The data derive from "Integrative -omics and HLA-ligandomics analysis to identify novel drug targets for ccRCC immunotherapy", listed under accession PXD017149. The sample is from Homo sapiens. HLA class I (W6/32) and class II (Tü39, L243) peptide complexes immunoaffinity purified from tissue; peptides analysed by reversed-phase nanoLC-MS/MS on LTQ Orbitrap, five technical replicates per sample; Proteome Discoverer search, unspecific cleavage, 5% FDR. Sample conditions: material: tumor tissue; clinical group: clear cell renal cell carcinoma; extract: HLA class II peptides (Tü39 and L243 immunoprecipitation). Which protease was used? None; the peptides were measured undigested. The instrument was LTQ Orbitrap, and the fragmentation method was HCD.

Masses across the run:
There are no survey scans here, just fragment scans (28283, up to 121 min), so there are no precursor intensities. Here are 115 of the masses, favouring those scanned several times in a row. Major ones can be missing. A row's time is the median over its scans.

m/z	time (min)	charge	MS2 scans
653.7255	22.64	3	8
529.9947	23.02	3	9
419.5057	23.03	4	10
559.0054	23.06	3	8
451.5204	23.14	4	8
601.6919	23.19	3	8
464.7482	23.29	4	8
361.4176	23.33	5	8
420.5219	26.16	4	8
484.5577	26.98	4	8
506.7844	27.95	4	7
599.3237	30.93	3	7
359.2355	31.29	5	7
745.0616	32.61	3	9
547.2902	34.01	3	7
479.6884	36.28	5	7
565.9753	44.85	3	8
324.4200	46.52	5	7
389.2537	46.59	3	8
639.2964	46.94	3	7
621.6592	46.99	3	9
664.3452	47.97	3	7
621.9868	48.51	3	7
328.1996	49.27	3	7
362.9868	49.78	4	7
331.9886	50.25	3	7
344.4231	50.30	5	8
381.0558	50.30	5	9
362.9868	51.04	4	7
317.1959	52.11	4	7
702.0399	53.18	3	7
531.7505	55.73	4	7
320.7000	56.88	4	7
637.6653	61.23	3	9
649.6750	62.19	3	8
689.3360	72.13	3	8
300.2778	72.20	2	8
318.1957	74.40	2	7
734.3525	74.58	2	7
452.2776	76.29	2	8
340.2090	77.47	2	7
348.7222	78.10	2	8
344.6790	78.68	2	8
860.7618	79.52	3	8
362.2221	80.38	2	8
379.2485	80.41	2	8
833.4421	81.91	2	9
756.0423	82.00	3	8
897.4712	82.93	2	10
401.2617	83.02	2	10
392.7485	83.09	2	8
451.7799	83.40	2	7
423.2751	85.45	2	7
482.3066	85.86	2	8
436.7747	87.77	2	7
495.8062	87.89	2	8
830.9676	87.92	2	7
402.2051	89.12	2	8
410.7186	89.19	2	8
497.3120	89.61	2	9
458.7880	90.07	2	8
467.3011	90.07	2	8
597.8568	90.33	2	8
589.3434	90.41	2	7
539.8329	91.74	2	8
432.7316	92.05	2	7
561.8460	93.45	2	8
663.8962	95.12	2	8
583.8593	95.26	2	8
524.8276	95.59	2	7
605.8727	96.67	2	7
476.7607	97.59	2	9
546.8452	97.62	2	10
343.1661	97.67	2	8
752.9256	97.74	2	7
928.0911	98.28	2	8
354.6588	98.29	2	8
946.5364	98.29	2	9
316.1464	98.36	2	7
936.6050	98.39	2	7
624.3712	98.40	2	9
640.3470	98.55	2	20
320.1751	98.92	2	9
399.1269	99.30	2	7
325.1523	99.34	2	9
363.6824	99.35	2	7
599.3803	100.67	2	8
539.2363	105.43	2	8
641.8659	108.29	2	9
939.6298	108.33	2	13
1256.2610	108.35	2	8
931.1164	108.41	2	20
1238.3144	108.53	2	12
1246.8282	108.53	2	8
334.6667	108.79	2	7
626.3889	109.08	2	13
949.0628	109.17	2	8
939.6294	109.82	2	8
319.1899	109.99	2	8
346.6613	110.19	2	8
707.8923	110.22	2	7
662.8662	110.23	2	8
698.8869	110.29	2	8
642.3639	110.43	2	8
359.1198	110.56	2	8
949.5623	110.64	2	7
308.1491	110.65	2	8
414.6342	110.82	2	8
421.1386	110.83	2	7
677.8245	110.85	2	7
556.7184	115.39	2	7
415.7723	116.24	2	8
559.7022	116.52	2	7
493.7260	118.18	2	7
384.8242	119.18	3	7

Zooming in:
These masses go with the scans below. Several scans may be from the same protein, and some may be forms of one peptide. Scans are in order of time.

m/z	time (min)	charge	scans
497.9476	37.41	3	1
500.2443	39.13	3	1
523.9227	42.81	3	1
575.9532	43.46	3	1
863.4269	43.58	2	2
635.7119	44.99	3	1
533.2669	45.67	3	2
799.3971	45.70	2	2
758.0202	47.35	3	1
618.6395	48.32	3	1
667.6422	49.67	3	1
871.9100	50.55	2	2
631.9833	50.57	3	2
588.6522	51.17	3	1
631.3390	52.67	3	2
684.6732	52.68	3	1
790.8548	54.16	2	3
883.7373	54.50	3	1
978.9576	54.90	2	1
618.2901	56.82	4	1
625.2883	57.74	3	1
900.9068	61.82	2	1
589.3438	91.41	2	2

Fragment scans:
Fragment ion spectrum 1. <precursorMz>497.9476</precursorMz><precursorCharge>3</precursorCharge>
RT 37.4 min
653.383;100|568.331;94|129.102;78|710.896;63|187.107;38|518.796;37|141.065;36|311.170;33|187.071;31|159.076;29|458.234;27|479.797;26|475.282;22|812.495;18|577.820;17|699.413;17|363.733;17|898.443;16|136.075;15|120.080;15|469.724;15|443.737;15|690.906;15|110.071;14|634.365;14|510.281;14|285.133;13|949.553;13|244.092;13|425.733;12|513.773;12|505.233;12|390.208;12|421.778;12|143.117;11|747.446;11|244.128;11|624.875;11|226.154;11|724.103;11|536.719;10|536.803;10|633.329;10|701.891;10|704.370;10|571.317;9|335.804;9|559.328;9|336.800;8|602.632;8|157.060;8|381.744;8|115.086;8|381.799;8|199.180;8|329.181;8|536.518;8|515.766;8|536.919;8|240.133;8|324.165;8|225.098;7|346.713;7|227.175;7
Possible sequences:
1) ADGIVSHLKKQAGPA: 99%
Peaks accounted for: y13^2 653.383 | y11^2 568.331 | y14^2 710.896 | y2 187.107 | y10^2 518.796 | b2 187.071 | a2 159.076 | y9^2 475.282 | y8 812.495 | y7 699.413 | imm H 110.071 | y10-NH3^2 510.281 | y9 949.553 | b3 244.092 | y3 244.128 | y12^2 624.875 | b14^2 701.891 | y6 571.317 | y11-H2O^2 559.328 | internal-VSH 324.165 | internal-SH 225.098

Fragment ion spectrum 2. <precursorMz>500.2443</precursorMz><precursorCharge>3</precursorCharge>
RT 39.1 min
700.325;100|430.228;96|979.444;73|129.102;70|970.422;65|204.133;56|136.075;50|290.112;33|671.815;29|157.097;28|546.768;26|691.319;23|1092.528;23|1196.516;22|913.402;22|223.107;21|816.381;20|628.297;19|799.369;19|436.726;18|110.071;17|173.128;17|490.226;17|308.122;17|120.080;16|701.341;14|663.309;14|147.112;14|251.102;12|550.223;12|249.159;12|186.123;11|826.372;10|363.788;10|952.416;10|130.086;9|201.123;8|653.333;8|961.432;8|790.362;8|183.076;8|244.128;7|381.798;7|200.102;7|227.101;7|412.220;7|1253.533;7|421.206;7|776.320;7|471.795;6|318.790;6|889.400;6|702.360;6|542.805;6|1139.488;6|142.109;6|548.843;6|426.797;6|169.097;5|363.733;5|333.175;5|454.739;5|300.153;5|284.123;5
Possible sequences:
1) VGSYIYDRDPEGK: 99%
Peaks accounted for: y12^2 700.325 | y4 430.228 | y8 979.444 | a2 129.102 | y2 204.133 | imm Y 136.075 | internal-GSY-H2O 290.112 | y11^2 671.815 | b2 157.097 | y9^2 546.768 | y12-H2O^2 691.319 | y9 1092.528 | internal-SY-CO 223.107 | y7 816.381 | y10^2 628.297 | y8^2 490.226 | internal-GSY 308.122 | y1 147.112 | internal-SY 251.102 | internal-YDRD 550.223 | y2-H2O 186.123 | y1-NH3 130.086 | y8-H2O 961.432 | b3 244.128 | internal-PE 227.101 | y4-H2O 412.220 | internal-GSYI 421.206 | y3 333.175 | internal-PEG 284.123

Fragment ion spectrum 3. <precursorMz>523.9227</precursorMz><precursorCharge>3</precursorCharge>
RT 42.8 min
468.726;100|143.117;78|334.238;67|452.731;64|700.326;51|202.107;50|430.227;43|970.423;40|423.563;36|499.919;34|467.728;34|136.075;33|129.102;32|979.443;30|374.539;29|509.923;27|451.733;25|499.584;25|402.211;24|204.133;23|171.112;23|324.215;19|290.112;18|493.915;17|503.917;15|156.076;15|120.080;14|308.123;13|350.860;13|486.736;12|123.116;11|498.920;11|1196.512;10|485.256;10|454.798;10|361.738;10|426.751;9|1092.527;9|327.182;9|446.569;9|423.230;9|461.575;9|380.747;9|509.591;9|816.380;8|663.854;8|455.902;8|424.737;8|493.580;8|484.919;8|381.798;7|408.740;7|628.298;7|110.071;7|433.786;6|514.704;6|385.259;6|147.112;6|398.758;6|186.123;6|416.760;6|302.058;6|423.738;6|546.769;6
Relative to scan 2, this peptide measures about 71.04 Da heavier. The peaks in common include that scan's y2, y4, y7, y8, y9, y9^2, y10^2 and y12^2.
Possible sequences:
1) AVGSYIYDRDPEGK: 99%
Peaks accounted for: a2 143.117 | y12^2 700.326 | y4 430.227 | imm Y 136.075 | y1-H2O 129.102 | y8 979.443 | y2 204.133 | b2 171.112 | internal-GSY-H2O 290.112 | internal-GSY 308.123 | y9 1092.527 | y7 816.380 | y10^2 628.298 | y1 147.112 | y2-H2O 186.123 | y9^2 546.769

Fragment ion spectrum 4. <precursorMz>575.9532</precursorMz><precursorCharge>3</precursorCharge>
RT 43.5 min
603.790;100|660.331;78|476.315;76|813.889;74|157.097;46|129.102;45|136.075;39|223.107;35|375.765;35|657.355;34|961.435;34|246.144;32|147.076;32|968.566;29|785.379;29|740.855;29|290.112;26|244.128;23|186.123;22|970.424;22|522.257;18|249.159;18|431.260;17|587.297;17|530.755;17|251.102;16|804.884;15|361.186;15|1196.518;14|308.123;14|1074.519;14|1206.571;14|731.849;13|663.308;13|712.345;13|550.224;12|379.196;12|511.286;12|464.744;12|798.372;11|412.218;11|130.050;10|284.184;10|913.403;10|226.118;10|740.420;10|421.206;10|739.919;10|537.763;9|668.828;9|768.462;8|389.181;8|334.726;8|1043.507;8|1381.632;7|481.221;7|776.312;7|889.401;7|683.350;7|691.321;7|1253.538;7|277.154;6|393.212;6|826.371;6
Relative to scan 2, this peptide measures about 227.13 Da heavier. Shared peaks include that scan's b2 and b3. Shifted by that mass, divided by the ion's charge: that scan's y2 to 431.260 (y4 here), y4 to 657.355 (y6 here), y7 to 1043.507 (y9 here), y8 to 1206.571 (y10 here), y8^2 to 603.790 (y10^2 here).
Possible sequences:
1) VGSYIYDRDPEGKVQ: 99%
Peaks accounted for: y10^2 603.790 | y11^2 660.331 | y14^2 813.889 | b2 157.097 | a2 129.102 | imm Y 136.075 | internal-SY-CO 223.107 | y6 657.355 | y2 246.144 | y1 147.076 | y13^2 785.379 | b13^2 740.855 | internal-GSY-H2O 290.112 | b3 244.128 | internal-GK 186.123 | y9^2 522.257 | internal-YI-CO 249.159 | y4 431.260 | internal-SY 251.102 | y14-H2O^2 804.884 | internal-GSY 308.123 | y10 1206.571 | b13-H2O^2 731.849 | internal-YDRD 550.224 | internal-PEGKV 511.286 | y8^2 464.744 | b7 798.372 | internal-PEGK 412.218 | y1-NH3 130.050 | b3-H2O 226.118 | internal-GSYI 421.206 | b4-H2O 389.181 | y9 1043.507 | internal-YI 277.154

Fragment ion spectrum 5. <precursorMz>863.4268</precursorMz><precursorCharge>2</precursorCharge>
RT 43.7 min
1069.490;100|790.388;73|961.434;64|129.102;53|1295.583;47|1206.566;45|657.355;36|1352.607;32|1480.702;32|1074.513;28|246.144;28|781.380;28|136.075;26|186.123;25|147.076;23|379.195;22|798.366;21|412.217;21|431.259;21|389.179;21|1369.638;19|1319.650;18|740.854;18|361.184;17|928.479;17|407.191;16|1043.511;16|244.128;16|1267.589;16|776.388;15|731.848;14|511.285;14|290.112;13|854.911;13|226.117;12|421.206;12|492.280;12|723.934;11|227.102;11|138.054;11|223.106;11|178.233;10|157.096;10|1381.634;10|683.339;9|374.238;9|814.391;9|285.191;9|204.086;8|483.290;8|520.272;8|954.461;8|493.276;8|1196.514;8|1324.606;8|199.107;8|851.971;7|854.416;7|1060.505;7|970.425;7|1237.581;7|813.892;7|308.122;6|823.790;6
The same neutral mass as scan 4, at another charge and at about the same time. Shared peaks include scan 4's b13^2, y1, y2, y4, y6, y9, y10 and y14^2.
Possible sequences:
1) VGSYIYDRDPEGKVQ: 99%
Peaks accounted for: b9 1069.490 | b14^2 790.388 | a2 129.102 | b11 1295.583 | y10 1206.566 | y6 657.355 | b12 1352.607 | b13 1480.702 | y2 246.144 | b14-H2O^2 781.380 | imm Y 136.075 | internal-GK 186.123 | y1 147.076 | a4 379.195 | b7 798.366 | internal-PEGK 412.217 | y4 431.259 | b4-H2O 389.179 | y11 1319.650 | b13^2 740.854 | y8 928.479 | b4 407.191 | y9 1043.511 | b3 244.128 | a11 1267.589 | b13-H2O^2 731.848 | internal-PEGKV 511.285 | internal-GSY-H2O 290.112 | p-NH3^2 854.911 | b3-H2O 226.117 | internal-GSYI 421.206 | a5 492.280 | internal-PE 227.102 | b2 157.096 | b6 683.339 | y3 374.238 | y14^2+i 814.391 | internal-GKV 285.191 | b5 520.272 | b8 954.461 | a12 1324.606 | internal-PE-CO 199.107 | p-H2O^2 854.416 | y14^2 813.892 | internal-GSY 308.122

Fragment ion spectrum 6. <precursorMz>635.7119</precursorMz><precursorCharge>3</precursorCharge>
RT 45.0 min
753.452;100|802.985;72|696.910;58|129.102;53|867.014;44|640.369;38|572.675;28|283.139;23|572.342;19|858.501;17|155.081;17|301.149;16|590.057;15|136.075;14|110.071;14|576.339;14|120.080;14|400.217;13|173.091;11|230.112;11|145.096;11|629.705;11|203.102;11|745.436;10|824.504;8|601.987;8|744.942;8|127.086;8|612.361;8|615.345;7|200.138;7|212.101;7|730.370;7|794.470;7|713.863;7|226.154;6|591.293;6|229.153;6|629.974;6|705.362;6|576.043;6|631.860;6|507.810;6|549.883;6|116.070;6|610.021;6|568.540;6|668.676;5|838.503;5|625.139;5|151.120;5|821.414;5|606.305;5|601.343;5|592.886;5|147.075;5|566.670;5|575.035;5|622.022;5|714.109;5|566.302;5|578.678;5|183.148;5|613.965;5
Possible sequences:
1) ATQVLIQHLRGLQKGRS: 99%
Peaks accounted for: y13^2 753.452 | y14^2 802.985 | y12^2 696.910 | y15^2 867.014 | y11^2 640.369 | b3-H2O 283.139 | y15-NH3^2 858.501 | b2-H2O 155.081 | b3 301.149 | imm H 110.071 | y10^2 576.339 | b4 400.217 | b2 173.091 | internal-TQ 230.112 | a2 145.096 | p-H2O^3 629.705 | y7 745.436 | y13-NH3^2 744.942 | internal-TQ-H2O 212.101 | y14-NH3^2 794.470 | y11-NH3^2 631.860 | y9^2 507.810

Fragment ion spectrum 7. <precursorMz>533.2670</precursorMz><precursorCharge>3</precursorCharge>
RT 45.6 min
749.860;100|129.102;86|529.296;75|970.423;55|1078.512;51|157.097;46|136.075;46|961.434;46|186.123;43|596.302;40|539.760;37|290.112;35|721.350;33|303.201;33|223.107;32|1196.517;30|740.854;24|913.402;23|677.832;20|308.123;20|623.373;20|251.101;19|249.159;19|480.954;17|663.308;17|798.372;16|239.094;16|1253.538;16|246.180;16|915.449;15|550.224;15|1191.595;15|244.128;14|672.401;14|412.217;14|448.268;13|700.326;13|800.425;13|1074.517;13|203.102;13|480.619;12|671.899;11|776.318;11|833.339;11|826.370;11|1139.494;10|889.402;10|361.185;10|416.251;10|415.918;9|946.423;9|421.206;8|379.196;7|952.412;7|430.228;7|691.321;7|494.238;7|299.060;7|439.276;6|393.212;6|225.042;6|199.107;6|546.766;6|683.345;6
Compared with scan 2, the neutral mass is about 99.07 Da heavier. Shared peaks include that scan's b2 and b3. Moved by the same mass: that scan's y1 to 246.180 (y2 here), y2 to 303.201 (y3 here), y4 to 529.296 (y5 here), y7 to 915.449 (y8 here), y8 to 1078.512 (y9 here).
Possible sequences:
1) VGSYIYDRDPEGKV: 99%
Peaks accounted for: y13^2 749.860 | a2 129.102 | y5 529.296 | y9 1078.512 | b2 157.097 | imm Y 136.075 | internal-GK 186.123 | y10^2 596.302 | y9^2 539.760 | internal-GSY-H2O 290.112 | y12^2 721.350 | y3 303.201 | internal-SY-CO 223.107 | b13^2 740.854 | y11^2 677.832 | internal-GSY 308.123 | internal-SY 251.101 | y2 246.180 | y8 915.449 | internal-YDRD 550.224 | y10 1191.595 | b3 244.128 | internal-PEGK 412.217 | y7 800.425 | internal-GSYI 421.206

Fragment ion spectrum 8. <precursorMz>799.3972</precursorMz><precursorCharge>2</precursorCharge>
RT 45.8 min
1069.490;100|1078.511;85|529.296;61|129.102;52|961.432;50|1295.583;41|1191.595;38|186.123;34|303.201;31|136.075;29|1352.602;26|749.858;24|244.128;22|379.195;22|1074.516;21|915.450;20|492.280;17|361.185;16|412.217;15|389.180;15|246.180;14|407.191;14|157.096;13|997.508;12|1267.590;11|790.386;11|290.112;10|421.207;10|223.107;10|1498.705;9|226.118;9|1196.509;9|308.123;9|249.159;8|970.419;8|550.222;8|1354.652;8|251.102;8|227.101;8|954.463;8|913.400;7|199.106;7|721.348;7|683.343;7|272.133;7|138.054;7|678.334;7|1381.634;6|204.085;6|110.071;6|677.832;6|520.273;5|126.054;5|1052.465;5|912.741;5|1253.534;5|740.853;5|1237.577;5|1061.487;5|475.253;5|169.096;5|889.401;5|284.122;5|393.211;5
Same neutral mass as scan 7, at another charge and at about the same time. The peaks in common include that scan's y3, y5, y8, y9, y10, y11^2, y12^2 and y13^2.
Possible sequences:
1) VGSYIYDRDPEGKV: 99%
Peaks accounted for: b9 1069.490 | y9 1078.511 | y5 529.296 | a2 129.102 | b11 1295.583 | y10 1191.595 | internal-GK 186.123 | y3 303.201 | imm Y 136.075 | b12 1352.602 | y13^2 749.858 | b3 244.128 | a4 379.195 | y8 915.450 | a5 492.280 | internal-PEGK 412.217 | b4-H2O 389.180 | y2 246.180 | b4 407.191 | b2 157.096 | a11 1267.590 | p-H2O^2 790.386 | internal-GSY-H2O 290.112 | internal-GSYI 421.207 | internal-SY-CO 223.107 | y13 1498.705 | b3-H2O 226.118 | internal-GSY 308.123 | internal-YDRD 550.222 | y11 1354.652 | internal-SY 251.102 | internal-PE 227.101 | b8 954.463 | internal-PE-CO 199.106 | y12^2 721.348 | b6 683.343 | internal-DR 272.133 | y11^2+i 678.334 | y11^2 677.832 | b5 520.273 | b9-NH3 1052.465 | b13^2 740.853 | y9-NH3 1061.487 | internal-PEG 284.122

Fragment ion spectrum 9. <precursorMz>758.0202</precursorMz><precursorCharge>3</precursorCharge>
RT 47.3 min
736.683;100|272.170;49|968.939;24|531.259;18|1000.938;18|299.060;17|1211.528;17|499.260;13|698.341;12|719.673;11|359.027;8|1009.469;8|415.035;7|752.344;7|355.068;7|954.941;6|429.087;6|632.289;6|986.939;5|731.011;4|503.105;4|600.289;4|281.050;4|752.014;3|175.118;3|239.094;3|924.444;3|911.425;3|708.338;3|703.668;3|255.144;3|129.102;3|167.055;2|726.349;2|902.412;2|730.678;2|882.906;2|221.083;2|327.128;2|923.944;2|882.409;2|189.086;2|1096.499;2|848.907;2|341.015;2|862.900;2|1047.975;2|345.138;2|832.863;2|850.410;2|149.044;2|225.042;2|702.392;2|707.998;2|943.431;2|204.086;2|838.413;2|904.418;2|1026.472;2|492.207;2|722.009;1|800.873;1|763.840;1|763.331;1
Possible sequences:
1) DTQFVRFDSDAASQRM[+15.9949]EPR: 99%
Peaks accounted for: p-CH4SO^3 736.683 | y2 272.170 | y9^2 531.259 | b17^2 1000.938 | b10 1211.528 | y9-CH4SO^2 499.260 | y18^3 719.673 | b8 1009.469 | p-NH3^3 752.344 | y11^2 632.289 | y11-CH4SO^2 600.289 | p-H2O^3 752.014 | y1 175.118 | y2-NH3 255.144 | y7-NH3 902.412 | y15-NH3^2+i 882.906 | b3-H2O 327.128 | y15-NH3^2 882.409 | a2 189.086 | b9 1096.499 | b15^2 862.900 | b3 345.138 | b4 492.207 | y13^2 763.331

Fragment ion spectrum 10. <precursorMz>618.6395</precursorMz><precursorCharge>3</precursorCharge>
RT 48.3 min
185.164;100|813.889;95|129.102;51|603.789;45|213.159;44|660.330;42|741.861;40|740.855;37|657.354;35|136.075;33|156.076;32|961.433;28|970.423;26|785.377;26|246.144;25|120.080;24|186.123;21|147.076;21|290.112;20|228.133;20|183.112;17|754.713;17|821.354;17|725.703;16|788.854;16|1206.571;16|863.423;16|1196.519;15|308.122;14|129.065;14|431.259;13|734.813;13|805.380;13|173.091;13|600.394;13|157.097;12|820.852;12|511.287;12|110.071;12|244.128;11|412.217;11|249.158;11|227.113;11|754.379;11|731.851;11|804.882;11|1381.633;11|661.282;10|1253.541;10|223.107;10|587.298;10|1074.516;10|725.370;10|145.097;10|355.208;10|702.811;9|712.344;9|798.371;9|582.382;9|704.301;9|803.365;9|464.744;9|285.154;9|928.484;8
Relative to scan 5, the neutral mass is about 128.06 Da heavier. Shared peaks include scan 5's y1, y2, y4, y6, y8, y10 and y14^2. Shifted by that mass, divided by the ion's charge: scan 5's b2 to 285.154 (b4 here), b13^2 to 804.882 (b15^2 here).
Possible sequences:
1) GAVGSYIYDRDPEGKVQ: 99%
Peaks accounted for: y14^2 813.889 | y10^2 603.789 | y11^2 660.330 | y12^2 741.861 | y6 657.354 | imm Y 136.075 | y13^2 785.377 | y2 246.144 | y1 147.076 | internal-GSY-H2O 290.112 | b3 228.133 | y10 1206.571 | y15^2 863.423 | internal-GSY 308.122 | b2 129.065 | y4 431.259 | y14-NH3^2 805.380 | internal-PEGKV 511.287 | internal-VGS 244.128 | internal-PEGK 412.217 | b15^2 804.882 | y8^2 464.744 | b4 285.154 | y8 928.484

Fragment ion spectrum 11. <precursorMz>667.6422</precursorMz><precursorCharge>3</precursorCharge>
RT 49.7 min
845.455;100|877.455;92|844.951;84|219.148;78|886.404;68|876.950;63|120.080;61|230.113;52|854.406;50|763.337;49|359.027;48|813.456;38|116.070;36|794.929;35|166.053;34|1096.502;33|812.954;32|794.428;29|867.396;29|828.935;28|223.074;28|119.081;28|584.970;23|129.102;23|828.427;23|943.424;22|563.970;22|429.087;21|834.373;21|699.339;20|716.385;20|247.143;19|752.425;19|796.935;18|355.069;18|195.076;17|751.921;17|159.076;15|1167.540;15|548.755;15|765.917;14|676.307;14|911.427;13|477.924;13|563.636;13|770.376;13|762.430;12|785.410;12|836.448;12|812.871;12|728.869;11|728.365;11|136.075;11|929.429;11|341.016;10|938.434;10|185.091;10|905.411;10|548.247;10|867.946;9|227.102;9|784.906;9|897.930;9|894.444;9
Possible sequences:
1) TQFVRFDSDAASQRM[+15.9949]EP: 99%
Peaks accounted for: y15^2 886.404 | imm F 120.080 | b2 230.113 | y15-CH4SO^2 854.406 | y6 763.337 | y1 116.070 | b9 1096.502 | b16^2 943.424 | y7 834.373 | y6-CH4SO 699.339 | b10 1167.540 | b9^2 548.755 | y5 676.307 | y7-CH4SO 770.376 | y14^2 812.871 | y8 905.411 | y4 548.247 | y2-H2O 227.102 | b7 894.444

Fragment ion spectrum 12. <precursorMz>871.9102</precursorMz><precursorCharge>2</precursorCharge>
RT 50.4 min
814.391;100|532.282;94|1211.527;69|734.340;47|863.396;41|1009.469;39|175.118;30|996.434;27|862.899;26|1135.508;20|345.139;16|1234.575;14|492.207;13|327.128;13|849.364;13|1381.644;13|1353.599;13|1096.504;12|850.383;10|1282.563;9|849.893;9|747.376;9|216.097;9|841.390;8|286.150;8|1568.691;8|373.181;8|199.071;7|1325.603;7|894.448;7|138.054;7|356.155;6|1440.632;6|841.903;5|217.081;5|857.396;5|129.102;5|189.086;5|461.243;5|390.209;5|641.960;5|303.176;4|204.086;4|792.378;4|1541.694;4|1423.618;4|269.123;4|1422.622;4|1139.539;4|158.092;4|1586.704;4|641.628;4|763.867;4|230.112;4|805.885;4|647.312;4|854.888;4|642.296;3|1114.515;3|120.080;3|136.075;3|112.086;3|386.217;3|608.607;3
Against scan 9, this peptide measures about 529.23 Da lighter. Recurring here: that scan's b3, b4, b8, b9, b10 and y1.
Possible sequences:
1) DTQFVRFDSDAASQR: 99%
Peaks accounted for: y14^2 814.391 | y5 532.282 | b10 1211.527 | y7 734.340 | p-NH3^2 863.396 | b8 1009.469 | y1 175.118 | y9 996.434 | p-H2O^2 862.899 | y10-NH3 1135.508 | b3 345.139 | y11-NH3 1234.575 | b4 492.207 | b3-H2O 327.128 | y8 849.364 | y12-NH3 1381.644 | b12 1353.599 | b9 1096.504 | b11 1282.563 | b6 747.376 | internal-SQ 216.097 | y2-NH3 286.150 | b14 1568.691 | y3-NH3 373.181 | b2-H2O 199.071 | a12 1325.603 | b7 894.448 | b13 1440.632 | b2 217.081 | a2 189.086 | y4 461.243 | y3 390.209 | y2 303.176 | b13-NH3 1423.618 | b13-H2O 1422.622 | y1-NH3 158.092 | y13^2 763.867 | internal-TQ 230.112 | y14-NH3^2 805.885 | y6 647.312 | imm F 120.080 | imm R-NH3 112.086

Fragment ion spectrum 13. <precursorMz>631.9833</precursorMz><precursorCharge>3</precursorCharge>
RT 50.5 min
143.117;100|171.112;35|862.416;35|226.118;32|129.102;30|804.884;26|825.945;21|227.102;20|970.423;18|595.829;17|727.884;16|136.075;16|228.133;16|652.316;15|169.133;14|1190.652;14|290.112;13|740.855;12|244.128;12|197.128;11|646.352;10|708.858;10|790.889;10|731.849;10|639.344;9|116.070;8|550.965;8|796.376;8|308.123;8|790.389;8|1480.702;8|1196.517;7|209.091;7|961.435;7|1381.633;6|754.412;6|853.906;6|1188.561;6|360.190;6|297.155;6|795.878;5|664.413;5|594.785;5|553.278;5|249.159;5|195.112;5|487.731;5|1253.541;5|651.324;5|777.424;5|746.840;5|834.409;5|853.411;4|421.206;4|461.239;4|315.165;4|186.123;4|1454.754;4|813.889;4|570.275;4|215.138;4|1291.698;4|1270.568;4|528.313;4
Relative to scan 3, the neutral mass is about 324.18 Da heavier. The peaks in common include scan 3's b2. Moved by the same mass, divided by the ion's charge: scan 3's y2 to 528.313 (y5 here), y4 to 754.412 (y7 here), y9^2 to 708.858 (y12^2 here), y10^2 to 790.389 (y13^2 here), y12^2 to 862.416 (y15^2 here).
Possible sequences:
1) AVGSYIYDRDPEGKVQP: 99%
Peaks accounted for: a2 143.117 | b2 171.112 | y15^2 862.416 | y2-H2O 226.118 | y2-NH3 227.102 | imm Y 136.075 | b3 228.133 | y11^2 652.316 | internal-GSY-H2O 290.112 | y2 244.128 | y12^2 708.858 | y13^2+i 790.889 | y6-H2O 639.344 | y1 116.070 | internal-GSY 308.123 | y13^2 790.389 | y7 754.412 | y15-NH3^2 853.906 | b4-H2O 297.155 | y15-H2O^2 853.411 | internal-GSYI 421.206 | b4 315.165 | internal-GK 186.123 | y5 528.313

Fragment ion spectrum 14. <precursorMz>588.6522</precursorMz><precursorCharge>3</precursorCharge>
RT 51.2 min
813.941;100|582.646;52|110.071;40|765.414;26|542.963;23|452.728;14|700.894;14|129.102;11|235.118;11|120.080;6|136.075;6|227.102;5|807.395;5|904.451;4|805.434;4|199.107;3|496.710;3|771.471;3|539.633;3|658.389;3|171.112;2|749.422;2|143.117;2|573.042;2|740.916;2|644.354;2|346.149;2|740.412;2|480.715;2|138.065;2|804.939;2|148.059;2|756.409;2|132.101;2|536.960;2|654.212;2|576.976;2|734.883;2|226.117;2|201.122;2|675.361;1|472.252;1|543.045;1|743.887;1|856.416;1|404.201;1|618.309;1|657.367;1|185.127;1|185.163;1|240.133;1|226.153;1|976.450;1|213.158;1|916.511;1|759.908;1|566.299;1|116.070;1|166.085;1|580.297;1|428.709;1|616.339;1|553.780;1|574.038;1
Possible sequences:
1) HPELSRSGELAVRALE: 99%
Peaks accounted for: y15^2 813.941 | p-H2O^3 582.646 | imm H 110.071 | y14^2 765.414 | y15^3 542.963 | y13^2 700.894 | b2 235.118 | internal-PE 227.102 | b7 807.395 | y15-NH3^2 805.434 | internal-PE-CO 199.107 | y7 771.471 | y6 658.389 | internal-AV 171.112 | internal-AV-CO 143.117 | y12^2 644.354 | b3-H2O 346.149 | y15-H2O^2 804.939 | y1 148.059 | y14-H2O^2 756.409 | internal-LS 201.122 | b14-NH3^2 743.887 | b7^2 404.201 | internal-LA 185.127 | b9-NH3 976.450 | b11-H2O^2 580.297 | b10^2 553.780

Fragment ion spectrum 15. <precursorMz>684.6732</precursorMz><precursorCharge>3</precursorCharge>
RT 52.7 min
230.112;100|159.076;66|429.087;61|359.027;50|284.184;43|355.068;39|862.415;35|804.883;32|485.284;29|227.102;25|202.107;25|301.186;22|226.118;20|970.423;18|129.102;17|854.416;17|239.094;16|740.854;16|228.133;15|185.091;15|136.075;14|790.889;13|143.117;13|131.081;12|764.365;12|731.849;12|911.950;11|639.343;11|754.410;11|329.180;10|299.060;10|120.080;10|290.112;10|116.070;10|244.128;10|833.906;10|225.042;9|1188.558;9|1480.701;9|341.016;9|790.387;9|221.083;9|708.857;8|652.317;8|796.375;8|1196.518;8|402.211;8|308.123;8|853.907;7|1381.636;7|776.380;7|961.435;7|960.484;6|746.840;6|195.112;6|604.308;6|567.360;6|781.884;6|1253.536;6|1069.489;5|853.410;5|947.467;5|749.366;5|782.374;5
Against scan 13, the neutral mass is about 158.07 Da heavier. The peaks in common include that scan's y1, y2, y7, y11^2, y12^2, y13^2 and y15^2. Moved by the same mass: that scan's b2 to 329.180 (b4 here).
Possible sequences:
1) TGAVGSYIYDRDPEGKVQP: 99%
Peaks accounted for: b3 230.112 | b2 159.076 | y15^2 862.415 | y2-NH3 227.102 | a4 301.186 | y2-H2O 226.118 | internal-GAV 228.133 | imm Y 136.075 | y13^2+i 790.889 | a2 131.081 | y16^2 911.950 | y6-H2O 639.343 | y7 754.410 | b4 329.180 | internal-GSY-H2O 290.112 | y1 116.070 | y2 244.128 | y14^2 833.906 | y13^2 790.387 | y12^2 708.857 | y11^2 652.317 | internal-GSY 308.123 | y15-NH3^2 853.907 | y15-H2O^2 853.410 | y17^2 947.467

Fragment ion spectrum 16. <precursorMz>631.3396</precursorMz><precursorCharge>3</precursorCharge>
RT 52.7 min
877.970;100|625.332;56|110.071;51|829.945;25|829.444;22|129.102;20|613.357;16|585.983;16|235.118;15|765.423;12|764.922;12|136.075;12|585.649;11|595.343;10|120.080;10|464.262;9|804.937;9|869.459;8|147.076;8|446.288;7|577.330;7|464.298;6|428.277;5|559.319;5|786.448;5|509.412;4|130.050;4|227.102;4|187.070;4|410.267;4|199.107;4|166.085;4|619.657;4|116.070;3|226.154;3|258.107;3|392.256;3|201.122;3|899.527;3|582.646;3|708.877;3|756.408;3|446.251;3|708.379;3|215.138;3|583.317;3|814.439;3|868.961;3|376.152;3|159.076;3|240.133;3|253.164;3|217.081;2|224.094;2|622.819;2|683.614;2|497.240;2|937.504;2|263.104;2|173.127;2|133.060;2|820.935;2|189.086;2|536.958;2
Against scan 14, this peptide measures about 128.06 Da heavier. Shared peaks include that scan's b2. Shifted by that mass, divided by the ion's charge: scan 14's y6 to 786.448 (y7 here), y7 to 899.527 (y8 here), y12^2 to 708.379 (y13^2 here), y13^2 to 764.922 (y14^2 here), y14^2 to 829.444 (y15^2 here).
Possible sequences:
1) HPELSRSGELAVRALEQ: 90%
Peaks accounted for: y16^2 877.970 | p-H2O^3 625.332 | imm H 110.071 | y15^2+i 829.945 | y15^2 829.444 | y16^3+i 585.983 | b2 235.118 | y14^2+i 765.423 | y14^2 764.922 | y16^3 585.649 | y16-NH3^2 869.459 | y1 147.076 | y7 786.448 | y1-NH3 130.050 | internal-PE 227.102 | internal-GE 187.070 | internal-PE-CO 199.107 | y2-H2O 258.107 | internal-LS 201.122 | y8 899.527 | y13^2+i 708.877 | y14-NH3^2 756.408 | y13^2 708.379 | internal-PELSR 583.317 | y16-H2O^2 868.961 | internal-GE-CO 159.076 | b9^2 497.240 | internal-LS-CO 173.127 | y15-NH3^2 820.935

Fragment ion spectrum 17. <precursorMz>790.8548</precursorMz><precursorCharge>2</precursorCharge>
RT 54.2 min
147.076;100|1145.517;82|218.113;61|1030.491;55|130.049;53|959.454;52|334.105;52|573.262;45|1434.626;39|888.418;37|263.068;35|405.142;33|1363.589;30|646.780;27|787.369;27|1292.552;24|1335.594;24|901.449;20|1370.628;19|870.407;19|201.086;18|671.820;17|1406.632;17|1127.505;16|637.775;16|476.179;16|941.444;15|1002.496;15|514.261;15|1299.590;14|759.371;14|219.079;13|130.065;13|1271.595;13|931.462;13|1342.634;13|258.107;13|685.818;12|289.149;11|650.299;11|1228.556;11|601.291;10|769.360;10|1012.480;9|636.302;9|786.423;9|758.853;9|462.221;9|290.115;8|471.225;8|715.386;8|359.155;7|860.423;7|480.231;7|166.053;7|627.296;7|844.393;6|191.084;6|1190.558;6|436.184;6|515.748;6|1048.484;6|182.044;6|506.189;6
Possible sequences:
1) EDLRSWTAADM[+15.9949]AAQ: 99%
Peaks accounted for: y1 147.076 | b10 1145.517 | y2 218.113 | b9 1030.491 | y1-NH3 130.049 | b8 959.454 | internal-ADM[+15.9949] 334.105 | b10^2 573.262 | b13 1434.626 | b7 888.418 | internal-DM[+15.9949] 263.068 | internal-AADM[+15.9949] 405.142 | b12 1363.589 | b11^2 646.780 | b6 787.369 | b11 1292.552 | a12 1335.594 | b13-CH4SO 1370.628 | b7-H2O 870.407 | y2-NH3 201.086 | a13 1406.632 | b10-H2O 1127.505 | b11-H2O^2 637.775 | b8-H2O 941.444 | a9 1002.496 | b4 514.261 | b12-CH4SO 1299.590 | a6 759.371 | internal-M[+15.9949]A 219.079 | a8 931.462 | internal-AAD 258.107 | y3 289.149 | b11-CH4SO 1228.556 | b5 601.291 | b6-H2O 769.360 | b9-H2O 1012.480 | p-CH4SO^2 758.853 | internal-M[+15.9949]AA 290.115 | b8-H2O^2 471.225 | internal-TAAD 359.155 | a7 860.423 | b8^2 480.231 | internal-M[+15.9949]A-CO 191.084 | y4 436.184 | b9^2 515.748

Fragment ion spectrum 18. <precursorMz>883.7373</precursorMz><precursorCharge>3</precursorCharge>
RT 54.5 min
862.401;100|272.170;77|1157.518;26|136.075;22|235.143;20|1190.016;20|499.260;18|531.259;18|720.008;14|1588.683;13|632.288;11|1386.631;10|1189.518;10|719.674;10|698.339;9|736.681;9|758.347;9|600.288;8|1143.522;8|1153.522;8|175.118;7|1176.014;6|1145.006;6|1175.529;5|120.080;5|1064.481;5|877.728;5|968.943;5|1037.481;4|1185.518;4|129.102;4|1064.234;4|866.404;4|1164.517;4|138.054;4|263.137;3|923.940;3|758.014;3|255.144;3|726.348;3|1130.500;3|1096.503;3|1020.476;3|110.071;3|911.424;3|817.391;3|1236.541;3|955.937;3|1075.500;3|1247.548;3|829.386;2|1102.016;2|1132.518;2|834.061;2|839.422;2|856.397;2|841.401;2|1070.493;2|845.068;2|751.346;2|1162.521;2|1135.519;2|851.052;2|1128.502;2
Relative to scan 9, this peptide measures about 377.15 Da heavier. Shared peaks include that scan's y1, y2, y9^2 and y11^2. Shifted by that mass, divided by the ion's charge: scan 9's b8 to 1386.631 (b11 here), b10 to 1588.683 (b13 here), b17^2 to 1189.518 (b20^2 here).
Possible sequences:
1) YVDDTQFVRFDSDAASQRM[+15.9949]EPR: 90%
Peaks accounted for: p-CH4SO^3 862.401 | y2 272.170 | imm Y 136.075 | a2 235.143 | b20^2+i 1190.016 | y9-CH4SO^2 499.260 | y9^2 531.259 | b13 1588.683 | y11^2 632.288 | b11 1386.631 | b20^2 1189.518 | y19^3+i 758.347 | y11-CH4SO^2 600.288 | y1 175.118 | imm F 120.080 | p-H2O^3 877.728 | y20-NH3^2 1185.518 | b2 263.137 | y19^3 758.014 | y2-NH3 255.144 | y16-NH3^2 955.937 | y18-NH3^2 1070.493

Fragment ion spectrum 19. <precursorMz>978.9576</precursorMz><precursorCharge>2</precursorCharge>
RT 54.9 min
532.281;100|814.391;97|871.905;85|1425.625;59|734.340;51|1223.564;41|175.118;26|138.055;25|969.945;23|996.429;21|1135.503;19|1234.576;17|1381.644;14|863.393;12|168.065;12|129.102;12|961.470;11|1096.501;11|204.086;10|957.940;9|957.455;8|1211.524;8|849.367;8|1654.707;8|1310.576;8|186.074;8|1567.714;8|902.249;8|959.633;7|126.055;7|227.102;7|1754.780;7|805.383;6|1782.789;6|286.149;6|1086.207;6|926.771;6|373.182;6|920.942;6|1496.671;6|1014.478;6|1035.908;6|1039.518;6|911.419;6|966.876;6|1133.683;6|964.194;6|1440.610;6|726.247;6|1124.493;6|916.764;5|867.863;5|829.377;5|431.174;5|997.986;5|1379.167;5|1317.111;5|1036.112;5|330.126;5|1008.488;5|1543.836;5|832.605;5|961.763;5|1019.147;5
Compared with scan 12, the neutral mass is about 214.09 Da heavier. The peaks in common include that scan's y1, y5, y7, y8, y9 and y14^2. Shifted by that mass: that scan's b2 to 431.174 (b4 here), b6 to 961.470 (b8 here), b8 to 1223.564 (b10 here), b10 to 1425.625 (b12 here), b11 to 1496.671 (b13 here).
Possible sequences:
1) VDDTQFVRFDSDAASQR: 99%
Peaks accounted for: y5 532.281 | y14^2 814.391 | y15^2 871.905 | b12 1425.625 | y7 734.340 | b10 1223.564 | y1 175.118 | p-H2O^2 969.945 | y9 996.429 | y10-NH3 1135.503 | y11-NH3 1234.576 | y12-NH3 1381.644 | y15-NH3^2 863.393 | b8 961.470 | y8 849.367 | b14 1567.714 | a16 1754.780 | b16 1782.789 | y2-NH3 286.149 | y3-NH3 373.182 | b13 1496.671 | b4 431.174 | b3 330.126

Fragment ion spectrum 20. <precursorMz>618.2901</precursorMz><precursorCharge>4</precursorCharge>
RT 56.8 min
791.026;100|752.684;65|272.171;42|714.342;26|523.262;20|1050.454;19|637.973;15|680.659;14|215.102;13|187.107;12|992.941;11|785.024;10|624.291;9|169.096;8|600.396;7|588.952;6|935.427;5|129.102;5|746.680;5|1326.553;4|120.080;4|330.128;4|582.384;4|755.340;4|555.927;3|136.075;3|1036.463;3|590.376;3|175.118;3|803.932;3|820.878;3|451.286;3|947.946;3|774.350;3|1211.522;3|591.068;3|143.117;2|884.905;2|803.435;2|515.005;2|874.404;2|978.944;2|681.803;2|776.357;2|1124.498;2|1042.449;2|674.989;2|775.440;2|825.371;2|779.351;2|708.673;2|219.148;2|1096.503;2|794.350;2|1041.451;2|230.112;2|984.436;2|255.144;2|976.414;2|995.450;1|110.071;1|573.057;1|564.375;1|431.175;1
Compared with scan 19, this peptide measures about 513.23 Da heavier. Recurring here: scan 19's b3, b4 and y1.
Possible sequences:
1) VDDTQFVRFDSDAASQRMEPR: 99%
Peaks accounted for: y20^3 791.026 | y19^3 752.684 | y2 272.171 | y18^3 714.342 | y9^2 523.262 | y16^3 637.973 | y17^3 680.659 | b2 215.102 | a2 187.107 | y11^2 624.291 | y15^3 588.952 | imm F 120.080 | b3 330.128 | y13^2 755.340 | y14^3 555.927 | y1 175.118 | y16-NH3^2 947.946 | y15-NH3^2 874.404 | y12^2 681.803 | internal-TQ 230.112 | y2-NH3 255.144 | b4 431.175

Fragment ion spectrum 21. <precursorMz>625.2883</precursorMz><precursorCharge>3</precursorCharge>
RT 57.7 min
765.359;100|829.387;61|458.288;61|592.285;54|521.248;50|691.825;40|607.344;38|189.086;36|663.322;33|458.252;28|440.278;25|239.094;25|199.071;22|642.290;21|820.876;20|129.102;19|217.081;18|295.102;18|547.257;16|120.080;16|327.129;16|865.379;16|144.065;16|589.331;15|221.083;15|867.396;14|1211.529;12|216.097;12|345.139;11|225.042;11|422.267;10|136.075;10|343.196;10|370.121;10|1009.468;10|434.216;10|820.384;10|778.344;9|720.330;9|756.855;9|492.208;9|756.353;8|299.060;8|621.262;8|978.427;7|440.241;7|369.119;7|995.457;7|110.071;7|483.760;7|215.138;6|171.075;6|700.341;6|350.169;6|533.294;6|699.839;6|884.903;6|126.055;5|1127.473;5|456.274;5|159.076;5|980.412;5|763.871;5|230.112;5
Relative to scan 12, this peptide measures about 131.04 Da heavier. The peaks in common include that scan's b2, b3, b4, b8 and b10. Moved by the same mass: scan 12's y2 to 434.216 (y3 here), y3 to 521.248 (y4 here), y4 to 592.285 (y5 here), y5 to 663.322 (y6 here), y6 to 778.344 (y7 here).
Possible sequences:
1) DTQFVRFDSDAASQRM: 99%
Peaks accounted for: y13^2 765.359 | y14^2 829.387 | y5 592.285 | y4 521.248 | y12^2 691.825 | a2 189.086 | y6 663.322 | b2-H2O 199.071 | y11^2 642.290 | y14-NH3^2 820.876 | b2 217.081 | imm F 120.080 | b3-H2O 327.129 | y8 865.379 | b10 1211.529 | internal-SQ 216.097 | b3 345.139 | b8 1009.468 | y3 434.216 | y14-H2O^2 820.384 | y7 778.344 | y13-H2O^2+i 756.855 | b4 492.208 | y13-H2O^2 756.353 | y10 1127.473 | internal-AS 159.076 | y9 980.412 | internal-TQ 230.112

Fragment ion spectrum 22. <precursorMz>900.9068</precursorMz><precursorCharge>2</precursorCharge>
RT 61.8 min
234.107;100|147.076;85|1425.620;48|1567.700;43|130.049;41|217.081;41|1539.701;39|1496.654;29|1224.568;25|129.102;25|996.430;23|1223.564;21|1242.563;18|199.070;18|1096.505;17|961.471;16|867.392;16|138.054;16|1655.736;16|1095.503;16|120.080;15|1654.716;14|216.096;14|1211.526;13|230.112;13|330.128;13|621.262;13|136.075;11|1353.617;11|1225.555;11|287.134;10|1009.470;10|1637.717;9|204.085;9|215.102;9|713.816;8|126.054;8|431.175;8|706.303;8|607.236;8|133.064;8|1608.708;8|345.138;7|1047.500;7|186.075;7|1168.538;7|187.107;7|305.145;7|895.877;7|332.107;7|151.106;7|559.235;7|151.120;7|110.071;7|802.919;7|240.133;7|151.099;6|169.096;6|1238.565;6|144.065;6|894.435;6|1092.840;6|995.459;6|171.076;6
Compared with scan 19, this peptide measures about 156.10 Da lighter. The peaks in common include that scan's b3, b4, b8, b10, b12, b13 and b14.
Possible sequences:
1) VDDTQFVRFDSDAASQ: 99%
Peaks accounted for: y2 234.107 | y1 147.076 | b12 1425.620 | b14 1567.700 | y1-NH3 130.049 | y2-NH3 217.081 | a14 1539.701 | b13 1496.654 | y11-H2O 1224.568 | y9 996.430 | b10 1223.564 | y11 1242.563 | y10+i 1096.505 | b8 961.471 | y10 1095.503 | imm F 120.080 | b15 1654.716 | y2-H2O 216.096 | internal-TQ 230.112 | b3 330.128 | y11-NH3 1225.555 | y3-H2O 287.134 | b15-NH3 1637.717 | b2 215.102 | b4 431.175 | b6 706.303 | internal-DTQ 345.138 | a2 187.107 | y3 305.145 | internal-DDT 332.107 | b5 559.235

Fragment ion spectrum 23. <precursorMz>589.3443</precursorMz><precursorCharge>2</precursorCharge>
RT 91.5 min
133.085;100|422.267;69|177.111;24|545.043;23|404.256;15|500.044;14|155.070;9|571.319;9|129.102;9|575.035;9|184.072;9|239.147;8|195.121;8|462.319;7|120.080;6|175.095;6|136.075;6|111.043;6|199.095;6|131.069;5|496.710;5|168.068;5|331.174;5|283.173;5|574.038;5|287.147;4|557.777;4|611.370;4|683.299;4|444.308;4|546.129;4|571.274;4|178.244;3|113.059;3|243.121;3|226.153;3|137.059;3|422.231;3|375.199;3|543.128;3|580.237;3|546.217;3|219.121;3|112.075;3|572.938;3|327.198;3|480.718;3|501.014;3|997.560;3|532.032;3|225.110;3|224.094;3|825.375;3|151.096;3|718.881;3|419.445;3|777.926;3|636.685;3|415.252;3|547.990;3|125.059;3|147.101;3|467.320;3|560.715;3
Possible sequences: unassigned

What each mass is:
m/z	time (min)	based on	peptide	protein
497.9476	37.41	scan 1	ADGIVSHLKKQAGPA	PDIA3
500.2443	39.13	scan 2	VGSYIYDRDPEGK	CRIP2
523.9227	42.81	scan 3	AVGSYIYDRDPEGK	CRIP2
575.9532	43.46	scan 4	VGSYIYDRDPEGKVQ	CRIP2
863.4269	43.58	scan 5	VGSYIYDRDPEGKVQ	CRIP2
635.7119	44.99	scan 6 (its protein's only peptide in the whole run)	ATQVLIQHLRGLQKGRS	APOF (rests on one peptide)
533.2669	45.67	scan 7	VGSYIYDRDPEGKV	CRIP2
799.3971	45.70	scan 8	VGSYIYDRDPEGKV	CRIP2
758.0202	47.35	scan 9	DTQFVRFDSDAASQRM[+15.9949]EPR	HLA-A
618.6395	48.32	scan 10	GAVGSYIYDRDPEGKVQ	CRIP2
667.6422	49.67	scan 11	TQFVRFDSDAASQRM[+15.9949]EP	HLA-A
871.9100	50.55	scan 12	DTQFVRFDSDAASQR	HLA-A
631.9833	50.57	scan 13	AVGSYIYDRDPEGKVQP	CRIP2
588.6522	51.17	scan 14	HPELSRSGELAVRALE	ACADVL
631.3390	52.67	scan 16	HPELSRSGELAVRALEQ	ACADVL
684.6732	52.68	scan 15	TGAVGSYIYDRDPEGKVQP	CRIP2
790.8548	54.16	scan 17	EDLRSWTAADM[+15.9949]AAQ	HLA-A (or a close relative)
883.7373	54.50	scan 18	YVDDTQFVRFDSDAASQRM[+15.9949]EPR	HLA-A
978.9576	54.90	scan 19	VDDTQFVRFDSDAASQR	HLA-A
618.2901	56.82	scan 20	VDDTQFVRFDSDAASQRMEPR	HLA-A
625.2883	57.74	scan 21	DTQFVRFDSDAASQRM	HLA-A
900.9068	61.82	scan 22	VDDTQFVRFDSDAASQ	HLA-A
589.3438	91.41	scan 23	unlabelled	-

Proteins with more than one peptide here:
- Scans 2, 3, 4, 5, 7, 8, 10, 13 and 15: 7 peptides of Cysteine-rich protein 2 (CRIP2, P52943). These scans cover residues 190-208 of its 208 residues.
- Scans 9, 11, 12, 17, 18, 19, 20, 21 and 22: 9 peptides of HLA class I histocompatibility antigen, A alpha chain (HLA-A, P04439). These scans cover residues 51-72 and 152-165 of its 365 residues. 1 of the peptides could also come from a close relative.
- Scans 14 and 16: 2 peptides of Very long-chain specific acyl-CoA dehydrogenase, mitochondrial (ACADVL, P49748). These scans cover residues 526-542 of its 655 residues.